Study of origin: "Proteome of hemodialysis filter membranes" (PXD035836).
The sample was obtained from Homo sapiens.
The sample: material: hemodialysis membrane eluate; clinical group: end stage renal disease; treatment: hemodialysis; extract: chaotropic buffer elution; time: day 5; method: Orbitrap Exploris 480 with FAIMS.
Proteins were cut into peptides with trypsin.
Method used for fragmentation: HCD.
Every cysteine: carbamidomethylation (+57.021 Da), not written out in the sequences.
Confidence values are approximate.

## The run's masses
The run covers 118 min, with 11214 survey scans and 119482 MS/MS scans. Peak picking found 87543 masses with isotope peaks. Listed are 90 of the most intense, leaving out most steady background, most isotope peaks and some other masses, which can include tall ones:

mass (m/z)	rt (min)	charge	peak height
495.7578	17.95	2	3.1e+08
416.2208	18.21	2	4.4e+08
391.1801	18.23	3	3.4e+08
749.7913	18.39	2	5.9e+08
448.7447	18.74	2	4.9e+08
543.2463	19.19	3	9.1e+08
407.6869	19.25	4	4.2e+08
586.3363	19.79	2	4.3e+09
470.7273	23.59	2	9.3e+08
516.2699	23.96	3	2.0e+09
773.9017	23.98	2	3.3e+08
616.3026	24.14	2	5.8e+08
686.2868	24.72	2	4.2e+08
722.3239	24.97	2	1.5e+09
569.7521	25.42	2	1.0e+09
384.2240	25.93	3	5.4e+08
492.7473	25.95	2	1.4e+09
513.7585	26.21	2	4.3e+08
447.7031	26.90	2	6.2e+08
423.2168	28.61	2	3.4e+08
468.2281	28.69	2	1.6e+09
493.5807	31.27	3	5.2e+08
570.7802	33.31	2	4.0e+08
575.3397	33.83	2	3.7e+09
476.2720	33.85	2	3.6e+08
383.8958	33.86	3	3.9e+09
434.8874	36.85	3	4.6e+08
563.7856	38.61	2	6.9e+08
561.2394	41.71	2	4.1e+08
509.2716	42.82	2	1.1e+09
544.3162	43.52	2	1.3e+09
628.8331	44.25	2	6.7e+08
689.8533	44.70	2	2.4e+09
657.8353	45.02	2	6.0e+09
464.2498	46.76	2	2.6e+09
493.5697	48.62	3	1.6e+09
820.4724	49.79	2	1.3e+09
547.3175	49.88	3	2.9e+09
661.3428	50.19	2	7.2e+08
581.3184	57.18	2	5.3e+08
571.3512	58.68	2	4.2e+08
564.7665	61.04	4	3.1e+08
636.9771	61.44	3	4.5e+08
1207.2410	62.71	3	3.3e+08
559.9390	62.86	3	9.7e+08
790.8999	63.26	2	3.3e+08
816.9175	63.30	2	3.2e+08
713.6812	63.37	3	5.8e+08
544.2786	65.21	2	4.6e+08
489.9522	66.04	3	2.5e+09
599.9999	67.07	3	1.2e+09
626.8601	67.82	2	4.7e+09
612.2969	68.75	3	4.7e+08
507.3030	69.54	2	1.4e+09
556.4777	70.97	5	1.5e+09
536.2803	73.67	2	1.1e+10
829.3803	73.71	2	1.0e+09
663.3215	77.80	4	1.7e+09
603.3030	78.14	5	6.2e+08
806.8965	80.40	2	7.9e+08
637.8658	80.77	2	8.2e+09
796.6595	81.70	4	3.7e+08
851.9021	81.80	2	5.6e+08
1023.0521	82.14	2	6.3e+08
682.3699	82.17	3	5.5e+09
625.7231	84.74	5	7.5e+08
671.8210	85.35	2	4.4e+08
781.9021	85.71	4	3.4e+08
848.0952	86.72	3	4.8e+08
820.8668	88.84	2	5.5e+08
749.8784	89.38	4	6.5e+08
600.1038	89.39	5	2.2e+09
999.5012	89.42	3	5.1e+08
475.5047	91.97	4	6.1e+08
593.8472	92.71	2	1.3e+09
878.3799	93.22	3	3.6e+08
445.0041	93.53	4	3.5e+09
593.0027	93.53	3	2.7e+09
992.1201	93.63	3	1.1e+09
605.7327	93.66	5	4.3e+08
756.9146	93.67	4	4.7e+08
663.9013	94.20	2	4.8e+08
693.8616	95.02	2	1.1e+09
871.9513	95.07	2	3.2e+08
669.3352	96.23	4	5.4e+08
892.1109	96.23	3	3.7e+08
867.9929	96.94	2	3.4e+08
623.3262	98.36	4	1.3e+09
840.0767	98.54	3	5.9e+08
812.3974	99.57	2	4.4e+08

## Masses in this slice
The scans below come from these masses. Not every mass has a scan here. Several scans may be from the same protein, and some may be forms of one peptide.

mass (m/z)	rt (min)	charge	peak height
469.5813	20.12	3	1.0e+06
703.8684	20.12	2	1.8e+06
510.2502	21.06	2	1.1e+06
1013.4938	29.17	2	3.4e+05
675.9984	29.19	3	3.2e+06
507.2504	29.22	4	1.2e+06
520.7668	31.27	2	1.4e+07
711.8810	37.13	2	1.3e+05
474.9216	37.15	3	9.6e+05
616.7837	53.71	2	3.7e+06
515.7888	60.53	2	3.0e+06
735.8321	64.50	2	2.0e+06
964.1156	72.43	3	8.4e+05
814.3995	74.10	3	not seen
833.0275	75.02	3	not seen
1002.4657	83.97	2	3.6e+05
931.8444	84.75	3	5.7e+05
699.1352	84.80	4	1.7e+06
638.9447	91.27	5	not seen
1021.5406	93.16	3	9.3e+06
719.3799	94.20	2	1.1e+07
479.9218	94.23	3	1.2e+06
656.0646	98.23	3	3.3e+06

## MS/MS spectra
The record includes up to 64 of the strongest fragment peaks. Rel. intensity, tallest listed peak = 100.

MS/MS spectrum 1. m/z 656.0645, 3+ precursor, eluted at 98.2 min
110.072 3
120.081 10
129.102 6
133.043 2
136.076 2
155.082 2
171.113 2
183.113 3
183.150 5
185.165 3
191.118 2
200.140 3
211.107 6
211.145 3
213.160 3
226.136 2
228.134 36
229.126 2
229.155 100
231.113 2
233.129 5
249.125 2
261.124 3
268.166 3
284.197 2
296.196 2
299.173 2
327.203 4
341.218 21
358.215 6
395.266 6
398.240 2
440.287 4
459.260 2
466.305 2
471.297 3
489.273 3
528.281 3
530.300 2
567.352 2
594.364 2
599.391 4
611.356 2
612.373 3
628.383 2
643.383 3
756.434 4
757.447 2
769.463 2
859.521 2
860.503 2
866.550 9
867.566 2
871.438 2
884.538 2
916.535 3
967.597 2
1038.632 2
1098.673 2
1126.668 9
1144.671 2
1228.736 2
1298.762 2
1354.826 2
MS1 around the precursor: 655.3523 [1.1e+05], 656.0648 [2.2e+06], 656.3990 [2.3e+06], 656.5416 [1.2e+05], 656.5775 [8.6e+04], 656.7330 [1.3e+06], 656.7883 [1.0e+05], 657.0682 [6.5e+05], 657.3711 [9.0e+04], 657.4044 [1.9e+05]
Identified fragments:
229.155 y2+
489.273 y4+
756.434 y7+
884.538 y8+
1144.671 y10+
1354.826 y12+
228.134 b2+
341.218 b3+
440.287 b4+
612.373 b6+
211.145 y2-H2O+
211.107 b2-NH3+
594.364 b6-H2O+
860.503 b16-H2O++
200.140 a2+
155.082 internal PG
171.113 internal VA
185.165 internal LV-CO
213.160 internal LV
233.129 internal PY-CO
261.124 internal PY
268.166 internal PGI
284.197 internal LVA
327.203 internal NLV
358.215 internal PLF
398.240 internal NLVA
459.260 internal TPLF
471.297 internal PLFL
528.281 internal PGIPY
599.391 internal PLFLK
120.081 immonium F
136.076 immonium Y
Plausible peptides:
- LNLVATPLFLKPGIPYPI (prob. 99%)

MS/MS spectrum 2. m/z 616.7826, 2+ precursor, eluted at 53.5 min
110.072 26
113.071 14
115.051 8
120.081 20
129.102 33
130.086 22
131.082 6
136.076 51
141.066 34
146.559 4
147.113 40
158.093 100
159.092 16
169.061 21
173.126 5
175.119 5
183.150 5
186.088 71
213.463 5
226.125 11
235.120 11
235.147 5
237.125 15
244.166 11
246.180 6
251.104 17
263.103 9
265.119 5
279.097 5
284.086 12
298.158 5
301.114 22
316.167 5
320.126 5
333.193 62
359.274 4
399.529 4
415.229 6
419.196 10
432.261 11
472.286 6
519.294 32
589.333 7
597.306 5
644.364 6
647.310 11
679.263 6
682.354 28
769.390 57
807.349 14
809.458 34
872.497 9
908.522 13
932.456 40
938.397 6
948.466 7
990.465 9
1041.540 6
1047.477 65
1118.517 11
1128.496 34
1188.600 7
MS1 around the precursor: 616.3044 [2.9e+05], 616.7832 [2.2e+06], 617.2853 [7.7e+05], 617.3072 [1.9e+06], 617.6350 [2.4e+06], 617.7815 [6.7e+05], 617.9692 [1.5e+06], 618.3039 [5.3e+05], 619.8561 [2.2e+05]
Identified fragments:
147.113 y1+
333.193 y2+
432.261 y3+
519.294 y4+
682.354 y5+
769.390 y6+
932.456 y7+
1047.477 y8+
1118.517 y9+
186.088 b2+
301.114 b3+
129.102 y1-H2O+
130.086 y1-NH3+
316.167 y2-NH3+
169.061 b2-NH3+
284.086 b3-NH3+
158.093 a2+
251.104 internal YS
279.097 internal DY
136.076 immonium Y
159.092 immonium W
Plausible peptides:
- NADYSYSVWK (prob. 99%)

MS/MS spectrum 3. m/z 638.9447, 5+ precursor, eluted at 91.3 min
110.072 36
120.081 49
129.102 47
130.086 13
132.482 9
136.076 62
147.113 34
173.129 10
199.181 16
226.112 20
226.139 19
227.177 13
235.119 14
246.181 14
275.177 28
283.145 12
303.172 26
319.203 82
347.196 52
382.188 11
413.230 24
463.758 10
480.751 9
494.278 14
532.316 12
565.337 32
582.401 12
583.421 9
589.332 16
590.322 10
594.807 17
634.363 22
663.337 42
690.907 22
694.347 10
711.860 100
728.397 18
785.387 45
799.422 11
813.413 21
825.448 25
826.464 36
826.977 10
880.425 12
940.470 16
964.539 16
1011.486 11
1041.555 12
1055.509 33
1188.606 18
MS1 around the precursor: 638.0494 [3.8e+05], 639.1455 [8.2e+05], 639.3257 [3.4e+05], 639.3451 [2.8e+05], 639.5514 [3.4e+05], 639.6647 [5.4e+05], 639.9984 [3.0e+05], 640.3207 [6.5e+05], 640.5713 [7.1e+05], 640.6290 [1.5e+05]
Identified fragments:
147.113 y1+
246.181 y2+
565.337 y5+
728.397 y6+
825.448 y7+
413.230 y7++
940.470 y8+
1055.509 y9+
582.401 b5+
634.363 b11++
690.907 b12++
826.464 b15++
129.102 y1-H2O+
130.086 y1-NH3+
711.860 y13-H2O++
199.181 internal II-CO
227.177 internal II
120.081 immonium F
136.076 immonium Y
Plausible peptides:
- KNIILEEGKEILVGDVGQTVDDPYATFVK (prob. 90%)

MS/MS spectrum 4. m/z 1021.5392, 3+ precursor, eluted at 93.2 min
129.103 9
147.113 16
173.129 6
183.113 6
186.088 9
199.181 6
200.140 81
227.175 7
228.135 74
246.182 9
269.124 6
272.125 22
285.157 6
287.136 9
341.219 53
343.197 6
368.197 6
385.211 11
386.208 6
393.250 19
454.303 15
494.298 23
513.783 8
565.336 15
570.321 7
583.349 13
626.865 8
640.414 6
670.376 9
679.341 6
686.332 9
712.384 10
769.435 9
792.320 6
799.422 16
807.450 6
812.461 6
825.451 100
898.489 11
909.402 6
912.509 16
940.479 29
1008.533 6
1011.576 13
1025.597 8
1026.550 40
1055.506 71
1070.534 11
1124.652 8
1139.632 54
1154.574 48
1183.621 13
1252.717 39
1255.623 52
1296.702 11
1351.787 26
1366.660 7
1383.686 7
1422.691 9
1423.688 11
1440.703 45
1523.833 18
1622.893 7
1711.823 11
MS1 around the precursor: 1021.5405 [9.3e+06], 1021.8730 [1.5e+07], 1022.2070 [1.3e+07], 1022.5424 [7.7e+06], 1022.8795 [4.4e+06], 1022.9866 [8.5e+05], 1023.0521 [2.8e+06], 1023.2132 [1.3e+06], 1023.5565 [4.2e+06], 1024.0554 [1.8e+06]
Against scan 3, the neutral mass is about 128.09 Da lighter. Recurring here: scan 3's y1+, y2+, y5+, y7+, y8+ and y9+. Shifted by that mass, divided by the ion's charge: scan 3's b5+ to 454.303 (b4+ here), b11++ to 570.321 (b10++ here), b12++ to 626.865 (b11++ here).
Identified fragments:
147.113 y1+
246.182 y2+
393.250 y3+
494.298 y4+
565.336 y5+
825.451 y7+
940.479 y8+
1055.506 y9+
1154.574 y10+
1255.623 y11+
1383.686 y12+
1440.703 y13+
1711.823 y16+
228.135 b2+
341.219 b3+
454.303 b4+
583.349 b5+
712.384 b6+
1026.550 b9+
513.783 b9++
1139.632 b10+
570.321 b10++
1252.717 b11+
626.865 b11++
1351.787 b12+
1523.833 b14+
1622.893 b15+
129.103 y1-H2O+
1366.660 y12-NH3+
1422.691 y13-H2O+
1423.688 y13-NH3+
1008.533 b9-H2O+
200.140 a2+
186.088 internal GQ
199.181 internal II-CO
227.175 internal II
269.124 internal GQT-H2O
272.125 internal VGD
285.157 internal VGQ
287.136 internal GQT
385.211 internal LVGD
679.341 internal PYATFV
Plausible peptides:
- NIILEEGKEILVGDVGQTVDDPYATFVK (prob. 99%)

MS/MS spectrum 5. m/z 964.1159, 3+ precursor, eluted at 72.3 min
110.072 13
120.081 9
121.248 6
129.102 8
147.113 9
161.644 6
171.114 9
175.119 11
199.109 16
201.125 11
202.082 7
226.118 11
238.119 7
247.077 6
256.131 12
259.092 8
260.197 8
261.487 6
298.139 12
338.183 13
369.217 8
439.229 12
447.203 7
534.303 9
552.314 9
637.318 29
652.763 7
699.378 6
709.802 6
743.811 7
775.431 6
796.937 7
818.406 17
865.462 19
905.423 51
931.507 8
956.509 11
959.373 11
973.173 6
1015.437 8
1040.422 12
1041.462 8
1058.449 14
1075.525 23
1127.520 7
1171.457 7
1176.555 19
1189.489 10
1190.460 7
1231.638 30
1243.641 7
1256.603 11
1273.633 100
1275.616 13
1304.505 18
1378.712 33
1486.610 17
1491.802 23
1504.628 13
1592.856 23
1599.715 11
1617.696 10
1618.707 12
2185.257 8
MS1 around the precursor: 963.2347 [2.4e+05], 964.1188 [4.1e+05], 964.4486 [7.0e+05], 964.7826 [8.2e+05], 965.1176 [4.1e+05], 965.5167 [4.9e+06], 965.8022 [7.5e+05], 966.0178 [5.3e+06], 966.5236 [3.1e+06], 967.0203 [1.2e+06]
Identified fragments:
147.113 y1+
260.197 y2+
905.423 y8+
1075.525 y10+
1273.633 y12+
637.318 y12++
259.092 b2+
959.373 b10+
1058.449 b11+
1189.489 b12+
1304.505 b13+
652.763 b13++
1504.628 b15+
1617.696 b16+
129.102 y1-H2O+
1256.603 y12-NH3+
1040.422 b11-H2O+
1171.457 b12-H2O+
1486.610 b15-H2O+
743.811 b15-H2O++
1599.715 b16-H2O+
171.114 internal AV
199.109 internal PT
201.125 internal IS
238.119 internal PTG-H2O
247.077 internal MD
256.131 internal PTG
110.072 immonium H
1618.707 b16+ iso1
Plausible peptides:
- EESSSGSSHAVMDISLPTGISANEEDLK (prob. 90%)

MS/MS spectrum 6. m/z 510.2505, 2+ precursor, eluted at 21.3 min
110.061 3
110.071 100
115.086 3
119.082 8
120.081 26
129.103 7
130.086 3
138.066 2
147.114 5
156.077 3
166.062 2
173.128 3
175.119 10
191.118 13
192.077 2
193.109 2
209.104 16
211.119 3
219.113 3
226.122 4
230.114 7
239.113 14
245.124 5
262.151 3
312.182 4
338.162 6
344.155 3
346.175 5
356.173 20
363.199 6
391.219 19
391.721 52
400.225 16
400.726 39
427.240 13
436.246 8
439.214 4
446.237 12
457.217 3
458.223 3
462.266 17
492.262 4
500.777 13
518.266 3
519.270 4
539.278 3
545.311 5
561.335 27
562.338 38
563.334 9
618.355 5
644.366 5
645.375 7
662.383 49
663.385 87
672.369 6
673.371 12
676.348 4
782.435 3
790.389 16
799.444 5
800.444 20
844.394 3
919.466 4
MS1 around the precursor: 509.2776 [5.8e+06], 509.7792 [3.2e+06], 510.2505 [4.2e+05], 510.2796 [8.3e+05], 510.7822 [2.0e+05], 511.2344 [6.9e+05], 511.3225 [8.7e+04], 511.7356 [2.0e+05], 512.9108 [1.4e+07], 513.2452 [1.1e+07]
Identified fragments:
175.119 y1+
262.151 y2+
446.237 y4+
545.311 y5+
676.348 y6+
790.389 y7+
230.114 b2+
344.155 b3+
245.124 y2-NH3+
Plausible peptides:
- TQNMVPSSR (prob. 85%)

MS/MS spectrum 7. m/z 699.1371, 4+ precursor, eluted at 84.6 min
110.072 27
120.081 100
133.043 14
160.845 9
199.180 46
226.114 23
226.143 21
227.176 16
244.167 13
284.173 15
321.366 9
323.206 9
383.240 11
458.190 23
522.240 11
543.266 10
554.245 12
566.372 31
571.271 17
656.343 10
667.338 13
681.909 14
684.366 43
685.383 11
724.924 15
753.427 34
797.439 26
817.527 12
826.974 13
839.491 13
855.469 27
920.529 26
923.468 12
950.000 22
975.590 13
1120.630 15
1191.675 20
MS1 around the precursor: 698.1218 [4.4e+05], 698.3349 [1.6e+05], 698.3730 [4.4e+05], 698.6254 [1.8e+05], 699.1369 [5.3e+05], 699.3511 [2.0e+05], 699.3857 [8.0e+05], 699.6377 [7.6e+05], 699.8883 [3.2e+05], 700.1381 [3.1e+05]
Identified fragments:
284.173 y2+
383.240 y3+
920.529 y8+
1120.630 y10+
1191.675 y11+
724.924 y14++
753.427 y15++
826.974 y16++
855.469 y17++
227.176 b2+
571.271 b5+
684.366 b6+
797.439 b7+
323.206 b3-H2O+
554.245 b5-NH3+
667.338 b6-NH3+
199.180 a2+
458.190 internal LNDD
110.072 immonium H
120.081 immonium F
Plausible peptides:
- LLNDDLIVSTGFGSGLATVHVTTVVHK (prob. 99%)

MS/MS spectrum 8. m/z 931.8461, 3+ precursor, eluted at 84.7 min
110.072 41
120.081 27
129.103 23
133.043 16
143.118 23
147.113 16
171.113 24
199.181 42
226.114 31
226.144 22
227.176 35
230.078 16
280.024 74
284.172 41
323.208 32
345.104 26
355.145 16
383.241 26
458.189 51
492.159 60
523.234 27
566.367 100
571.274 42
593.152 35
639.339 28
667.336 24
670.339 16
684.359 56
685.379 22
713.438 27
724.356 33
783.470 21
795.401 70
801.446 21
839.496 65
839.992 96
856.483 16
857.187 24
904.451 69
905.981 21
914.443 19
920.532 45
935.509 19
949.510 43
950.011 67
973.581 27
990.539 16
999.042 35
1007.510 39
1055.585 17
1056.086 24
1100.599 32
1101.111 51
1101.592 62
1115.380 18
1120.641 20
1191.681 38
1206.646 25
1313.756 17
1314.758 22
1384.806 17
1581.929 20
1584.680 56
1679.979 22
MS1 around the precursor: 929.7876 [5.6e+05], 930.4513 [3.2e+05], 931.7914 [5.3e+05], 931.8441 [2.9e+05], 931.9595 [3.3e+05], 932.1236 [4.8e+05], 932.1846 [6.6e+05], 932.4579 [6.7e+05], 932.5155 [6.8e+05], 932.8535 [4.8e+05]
Same neutral mass as scan 7, in a different charge state and at about the same time. Shared peaks include scan 7's b2+, b5+, b6+, y2+, y3+, y8+, y10+ and y11+.
Identified fragments:
147.113 y1+
284.172 y2+
383.241 y3+
783.470 y7+
920.532 y8+
1120.641 y10+
1191.681 y11+
905.981 y18++
949.510 y19++
999.042 y20++
1055.585 y21++
227.176 b2+
571.274 b5+
684.359 b6+
129.103 y1-H2O+
990.539 y20-NH3++
323.208 b3-H2O+
667.336 b6-NH3+
199.181 a2+
345.104 internal NDD
458.189 internal LNDD
110.072 immonium H
120.081 immonium F
950.011 y19++ iso1
1056.086 y21++ iso1
Plausible peptides:
- LLNDDLIVSTGFGSGLATVHVTTVVHK (prob. 99%)

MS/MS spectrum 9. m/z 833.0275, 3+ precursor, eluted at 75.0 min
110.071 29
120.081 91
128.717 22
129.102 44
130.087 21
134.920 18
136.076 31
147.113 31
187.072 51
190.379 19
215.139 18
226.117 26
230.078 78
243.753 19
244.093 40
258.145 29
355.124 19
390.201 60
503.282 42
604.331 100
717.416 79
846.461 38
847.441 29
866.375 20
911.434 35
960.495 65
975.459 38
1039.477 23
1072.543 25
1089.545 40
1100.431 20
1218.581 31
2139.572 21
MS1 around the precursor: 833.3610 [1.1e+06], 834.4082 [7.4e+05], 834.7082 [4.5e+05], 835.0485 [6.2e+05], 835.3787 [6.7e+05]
Identified fragments:
147.113 y1+
390.201 y3+
503.282 y4+
604.331 y5+
717.416 y6+
846.461 y7+
960.495 y8+
1089.545 y9+
1218.581 y10+
230.078 b2+
129.102 y1-H2O+
130.087 y1-NH3+
258.145 y2-H2O+
187.072 internal EG
215.139 internal LT
244.093 internal EN
120.081 immonium F
Plausible peptides:
- DNMNDNFLEGEEENELTLNEK (prob. 99%)

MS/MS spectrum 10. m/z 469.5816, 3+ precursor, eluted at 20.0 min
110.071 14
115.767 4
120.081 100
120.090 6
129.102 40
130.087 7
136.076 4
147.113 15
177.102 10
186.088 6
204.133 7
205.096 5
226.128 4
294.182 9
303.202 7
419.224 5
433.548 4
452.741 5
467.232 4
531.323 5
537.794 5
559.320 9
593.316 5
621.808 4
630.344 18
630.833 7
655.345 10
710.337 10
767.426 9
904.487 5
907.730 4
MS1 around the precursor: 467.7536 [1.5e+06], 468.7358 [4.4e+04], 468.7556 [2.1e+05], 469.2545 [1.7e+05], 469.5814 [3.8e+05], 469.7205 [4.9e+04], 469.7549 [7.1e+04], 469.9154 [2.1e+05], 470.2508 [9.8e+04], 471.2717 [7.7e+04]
Identified fragments:
147.113 y1+
204.133 y2+
303.202 y3+
559.320 y6+
767.426 y8+
904.487 y9+
452.741 y9++
537.794 y11++
630.344 y13++
205.096 b2+
129.102 y1-H2O+
130.087 y1-NH3+
593.316 y12-NH3++
621.808 b13-H2O++
177.102 a2+
186.088 internal GQ
110.071 immonium H
120.081 immonium F
Plausible peptides:
- FGQGIHHAAGQVGK (prob. 99%)

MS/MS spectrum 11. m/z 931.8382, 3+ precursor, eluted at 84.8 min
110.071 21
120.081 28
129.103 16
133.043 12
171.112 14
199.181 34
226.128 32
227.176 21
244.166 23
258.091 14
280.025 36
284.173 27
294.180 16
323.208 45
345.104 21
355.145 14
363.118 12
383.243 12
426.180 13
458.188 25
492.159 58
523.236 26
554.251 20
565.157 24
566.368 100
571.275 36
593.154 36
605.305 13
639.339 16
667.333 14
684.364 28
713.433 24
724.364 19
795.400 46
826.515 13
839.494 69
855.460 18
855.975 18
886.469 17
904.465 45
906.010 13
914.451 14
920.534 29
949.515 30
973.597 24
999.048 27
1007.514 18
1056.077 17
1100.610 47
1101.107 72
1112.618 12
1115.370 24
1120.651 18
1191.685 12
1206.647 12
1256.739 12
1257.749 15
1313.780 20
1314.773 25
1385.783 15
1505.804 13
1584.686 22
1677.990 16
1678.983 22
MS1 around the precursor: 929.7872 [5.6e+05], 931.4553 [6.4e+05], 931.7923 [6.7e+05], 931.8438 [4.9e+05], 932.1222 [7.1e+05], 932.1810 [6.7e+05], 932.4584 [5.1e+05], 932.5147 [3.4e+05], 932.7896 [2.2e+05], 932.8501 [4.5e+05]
Same precursor as scan 8 and at about the same time. Shared peaks include that scan's b6+, y2+, y3+, y8+, y10+, y11+, y19++ and y20++.
Identified fragments:
284.173 y2+
383.243 y3+
920.534 y8+
1120.651 y10+
1191.685 y11+
949.515 y19++
999.048 y20++
227.176 b2+
571.275 b5+
684.364 b6+
129.103 y1-H2O+
323.208 b3-H2O+
554.251 b5-NH3+
667.333 b6-NH3+
199.181 a2+
345.104 internal NDD
458.188 internal LNDD
110.071 immonium H
120.081 immonium F
Plausible peptides:
- LLNDDLIVSTGFGSGLATVHVTTVVHK (prob. 90%)

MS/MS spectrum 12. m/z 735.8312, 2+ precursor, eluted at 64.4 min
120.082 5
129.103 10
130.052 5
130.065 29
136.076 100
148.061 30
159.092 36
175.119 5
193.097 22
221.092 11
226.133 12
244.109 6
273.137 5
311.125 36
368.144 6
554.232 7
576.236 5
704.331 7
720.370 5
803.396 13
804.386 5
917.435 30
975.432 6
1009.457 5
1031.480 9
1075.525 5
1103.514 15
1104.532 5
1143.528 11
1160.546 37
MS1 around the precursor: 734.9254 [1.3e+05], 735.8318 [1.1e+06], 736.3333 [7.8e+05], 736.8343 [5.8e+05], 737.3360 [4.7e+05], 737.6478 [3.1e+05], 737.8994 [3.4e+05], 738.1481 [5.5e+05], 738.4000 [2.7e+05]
Identified fragments:
148.061 y1+
311.125 y2+
368.144 y3+
554.232 y4+
704.331 b6+
803.396 b7+
917.435 b8+
1103.514 b9+
1160.546 b10+
130.052 y1-H2O+
1143.528 b10-NH3+
1075.525 a9+
193.097 internal GY-CO
221.092 internal GY
244.109 internal WG
576.236 internal PFSED
120.082 immonium F
136.076 immonium Y
159.092 immonium W
Plausible peptides:
- KPFSEDVNWGYE (prob. 99%)

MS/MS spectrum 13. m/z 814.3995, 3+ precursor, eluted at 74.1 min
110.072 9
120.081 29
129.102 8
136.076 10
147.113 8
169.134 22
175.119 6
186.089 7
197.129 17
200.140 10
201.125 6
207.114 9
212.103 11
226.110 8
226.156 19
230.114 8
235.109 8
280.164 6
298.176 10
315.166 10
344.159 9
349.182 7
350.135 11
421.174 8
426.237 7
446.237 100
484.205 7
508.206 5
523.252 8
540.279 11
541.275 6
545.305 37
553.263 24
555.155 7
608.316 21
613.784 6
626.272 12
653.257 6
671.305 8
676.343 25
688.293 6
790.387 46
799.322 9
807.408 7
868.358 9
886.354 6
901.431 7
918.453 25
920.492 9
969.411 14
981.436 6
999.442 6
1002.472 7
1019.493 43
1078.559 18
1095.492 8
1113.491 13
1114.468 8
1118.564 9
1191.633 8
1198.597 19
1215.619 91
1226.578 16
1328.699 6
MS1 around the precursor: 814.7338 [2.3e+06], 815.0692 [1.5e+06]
Compared with scan 6, the neutral mass is about 1421.69 Da heavier. Shared peaks include scan 6's y1+, y4+, y5+, y6+ and y7+.
Identified fragments:
175.119 y1+
349.182 y3+
446.237 y4+
545.305 y5+
676.343 y6+
790.387 y7+
918.453 y8+
1019.493 y9+
1118.564 y10+
1215.619 y11+
608.316 y11++
1328.699 y12+
235.109 b2+
350.135 b3+
421.174 b4+
508.206 b5+
799.322 b7+
886.354 b8+
999.442 b9+
1113.491 b10+
1226.578 b11+
901.431 y8-NH3+
1002.472 y9-NH3+
1198.597 y11-NH3+
653.257 b6-H2O+
868.358 b8-H2O+
981.436 b9-H2O+
1095.492 b10-H2O+
207.114 a2+
169.134 internal PV-CO
197.129 internal PV
201.125 internal SI
212.103 internal TQ-H2O
230.114 internal TQ
280.164 internal PVT-H2O
298.176 internal PVT
315.166 internal SIN
344.159 internal TQN
426.237 internal PVTQ
540.279 internal PVTQN
120.081 immonium F
136.076 immonium Y
Plausible peptides:
- FSDASYQSINIPVTQNMVPSSR (prob. 99%)

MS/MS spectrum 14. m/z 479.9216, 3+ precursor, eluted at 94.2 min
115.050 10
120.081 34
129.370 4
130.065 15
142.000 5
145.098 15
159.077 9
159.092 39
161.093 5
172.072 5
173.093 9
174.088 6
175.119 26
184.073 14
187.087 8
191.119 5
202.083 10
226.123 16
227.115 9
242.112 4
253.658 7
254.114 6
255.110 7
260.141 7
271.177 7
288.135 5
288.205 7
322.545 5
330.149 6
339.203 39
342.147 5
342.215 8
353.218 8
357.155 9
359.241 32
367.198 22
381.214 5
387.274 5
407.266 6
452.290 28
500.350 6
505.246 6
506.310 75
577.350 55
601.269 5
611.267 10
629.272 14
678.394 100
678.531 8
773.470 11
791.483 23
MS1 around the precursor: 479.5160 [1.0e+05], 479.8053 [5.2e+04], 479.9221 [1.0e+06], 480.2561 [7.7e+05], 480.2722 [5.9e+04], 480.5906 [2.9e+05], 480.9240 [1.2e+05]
Identified fragments:
175.119 y1+
288.205 y2+
359.241 y3+
506.310 y4+
253.658 y4++
577.350 y5+
678.394 y6+
791.483 y7+
115.050 b2+
202.083 b3+
271.177 y2-NH3+
342.215 y3-NH3+
773.470 y7-H2O+
184.073 b3-H2O+
255.110 b4-H2O+
342.147 b5-H2O+
629.272 b7-H2O+
174.088 a3+
145.098 internal TA-CO
159.077 internal SA
173.093 internal TA
260.141 internal TW-CO
288.135 internal TW
120.081 immonium F
159.092 immonium W
Plausible peptides:
- GGSASTWLTAFALR (prob. 99%)

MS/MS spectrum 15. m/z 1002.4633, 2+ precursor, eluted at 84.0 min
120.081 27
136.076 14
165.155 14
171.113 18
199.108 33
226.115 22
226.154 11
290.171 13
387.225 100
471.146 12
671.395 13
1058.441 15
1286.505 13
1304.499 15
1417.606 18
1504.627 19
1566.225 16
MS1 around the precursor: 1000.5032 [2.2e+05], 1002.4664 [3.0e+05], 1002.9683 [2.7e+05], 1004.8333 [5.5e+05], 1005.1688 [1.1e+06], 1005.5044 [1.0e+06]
Compared with scan 5, the neutral mass is about 886.41 Da lighter. Recurring here: scan 5's b11+, b13+ and b15+. Shifted by that mass: scan 5's y12+ to 387.225 (y4+ here).
Identified fragments:
290.171 y3+
387.225 y4+
1058.441 b11+
1304.499 b13+
1417.606 b14+
1504.627 b15+
171.113 y2-H2O+
1286.505 b13-H2O+
199.108 internal PT
Plausible peptides:
- EESSSGSSHAVMDISLPTGI (prob. 90%)

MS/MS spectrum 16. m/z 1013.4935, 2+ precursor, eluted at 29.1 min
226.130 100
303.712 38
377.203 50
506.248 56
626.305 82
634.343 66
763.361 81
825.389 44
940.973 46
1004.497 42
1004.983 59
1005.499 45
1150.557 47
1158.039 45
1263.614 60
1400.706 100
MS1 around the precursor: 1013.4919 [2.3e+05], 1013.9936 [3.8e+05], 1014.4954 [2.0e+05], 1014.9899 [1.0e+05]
Identified fragments:
377.203 y3+
506.248 y4+
634.343 y5+
1263.614 y11+
1400.706 y12+
626.305 b6+
763.361 b7+
825.389 b15++
1004.497 p-H2O++
1004.983 p-NH3++
Plausible peptides:
- FGQGVHHGLSEGWKETEK (prob. 90%)

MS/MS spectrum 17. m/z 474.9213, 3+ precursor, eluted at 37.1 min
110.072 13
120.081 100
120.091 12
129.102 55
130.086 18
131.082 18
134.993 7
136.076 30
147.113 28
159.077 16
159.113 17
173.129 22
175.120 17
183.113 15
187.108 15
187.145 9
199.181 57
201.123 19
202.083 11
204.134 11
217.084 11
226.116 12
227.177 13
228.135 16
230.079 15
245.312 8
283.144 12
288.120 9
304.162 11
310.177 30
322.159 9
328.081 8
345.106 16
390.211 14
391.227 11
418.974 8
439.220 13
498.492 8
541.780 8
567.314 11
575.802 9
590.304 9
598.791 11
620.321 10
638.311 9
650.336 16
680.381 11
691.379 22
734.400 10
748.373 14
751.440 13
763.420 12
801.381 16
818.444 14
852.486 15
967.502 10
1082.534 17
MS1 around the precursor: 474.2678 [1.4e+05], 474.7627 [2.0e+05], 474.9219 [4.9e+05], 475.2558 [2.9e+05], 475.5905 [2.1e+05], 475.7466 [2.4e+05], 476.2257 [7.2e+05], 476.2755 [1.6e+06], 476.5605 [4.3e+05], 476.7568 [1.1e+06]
Identified fragments:
147.113 y1+
310.177 y2+
439.220 y3+
567.314 y4+
751.440 y6+
852.486 y7+
967.502 y8+
1082.534 y9+
541.780 y9++
598.791 y10++
227.177 b2+
129.102 y1-H2O+
130.086 y1-NH3+
734.400 y6-NH3+
199.181 a2+
288.120 internal DTA
345.106 internal NDD
136.076 immonium Y
Plausible peptides:
- ILNDDTALKEYK (prob. 99%)

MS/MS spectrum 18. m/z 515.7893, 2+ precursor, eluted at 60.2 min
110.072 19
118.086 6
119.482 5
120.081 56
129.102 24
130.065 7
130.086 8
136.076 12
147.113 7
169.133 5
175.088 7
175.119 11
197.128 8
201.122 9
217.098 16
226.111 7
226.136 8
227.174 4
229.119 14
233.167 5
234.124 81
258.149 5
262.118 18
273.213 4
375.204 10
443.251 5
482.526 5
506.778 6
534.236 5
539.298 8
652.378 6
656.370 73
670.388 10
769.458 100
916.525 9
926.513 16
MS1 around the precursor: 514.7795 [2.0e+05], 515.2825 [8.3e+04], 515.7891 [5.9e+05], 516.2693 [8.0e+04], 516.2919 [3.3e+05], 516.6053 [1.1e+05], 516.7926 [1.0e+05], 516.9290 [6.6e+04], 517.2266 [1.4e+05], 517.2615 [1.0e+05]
Identified fragments:
118.086 y1+
443.251 y4+
656.370 y6+
769.458 y7+
916.525 y8+
262.118 b2+
375.204 b3+
229.119 y2-H2O+
234.124 a2+
506.778 p-H2O++
169.133 internal PV-CO
197.128 internal PV
120.081 immonium F
Plausible peptides:
- NFLGRPVEV (prob. 99%)

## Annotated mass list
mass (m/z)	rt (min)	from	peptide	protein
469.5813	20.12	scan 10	FGQGIHHAAGQVGK	SBSN
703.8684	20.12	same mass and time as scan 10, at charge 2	FGQGIHHAAGQVGK	SBSN
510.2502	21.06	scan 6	TQNMVPSSR	C5
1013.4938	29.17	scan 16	FGQGVHHGLSEGWKETEK	SBSN
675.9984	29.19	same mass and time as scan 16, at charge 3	FGQGVHHGLSEGWKETEK	SBSN
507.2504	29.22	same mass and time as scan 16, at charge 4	FGQGVHHGLSEGWKETEK	SBSN
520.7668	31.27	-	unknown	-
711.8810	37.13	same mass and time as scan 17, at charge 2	ILNDDTALKEYK	RAD23B
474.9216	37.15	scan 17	ILNDDTALKEYK	RAD23B
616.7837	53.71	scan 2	NADYSYSVWK	C5
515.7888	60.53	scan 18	NFLGRPVEV	C5
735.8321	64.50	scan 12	KPFSEDVNWGYE	CHGB
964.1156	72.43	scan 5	EESSSGSSHAVMDISLPTGISANEEDLK	C5
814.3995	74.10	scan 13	FSDASYQSINIPVTQNMVPSSR	C5
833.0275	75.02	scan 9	DNMNDNFLEGEEENELTLNEK	CHGB
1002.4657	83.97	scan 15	EESSSGSSHAVMDISLPTGI	C5
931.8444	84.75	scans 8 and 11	LLNDDLIVSTGFGSGLATVHVTTVVHK	C5
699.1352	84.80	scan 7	LLNDDLIVSTGFGSGLATVHVTTVVHK	C5
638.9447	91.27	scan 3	KNIILEEGKEILVGDVGQTVDDPYATFVK	CFL1
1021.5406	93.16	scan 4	NIILEEGKEILVGDVGQTVDDPYATFVK	CFL1
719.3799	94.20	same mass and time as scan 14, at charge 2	GGSASTWLTAFALR	C5
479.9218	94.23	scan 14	GGSASTWLTAFALR	C5
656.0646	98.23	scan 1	LNLVATPLFLKPGIPYPI	C5

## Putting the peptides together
- Scans 1, 2, 5, 6, 7, 8, 11, 13, 14, 15 and 18: 9 peptides of Complement C5 (C5, P01031). These scans cover residues 354-371, 518-539, 1061-1084, 1332-1367 and 1413-1440 of its 1676 residues.
- Scans 3 and 4: 2 peptides of Cofilin-1 (CFL1, P23528). These scans cover residues 45-73 of its 166 residues.
- Scans 9 and 12: 2 peptides of Secretogranin-1 (CHGB, P05060). These scans cover residues 540-560 and 574-585 of its 677 residues.
- Scans 10 and 16: 2 peptides of Suprabasin (SBSN, Q6UWP8). These scans cover residues 224-237 and 260-277 of its 590 residues.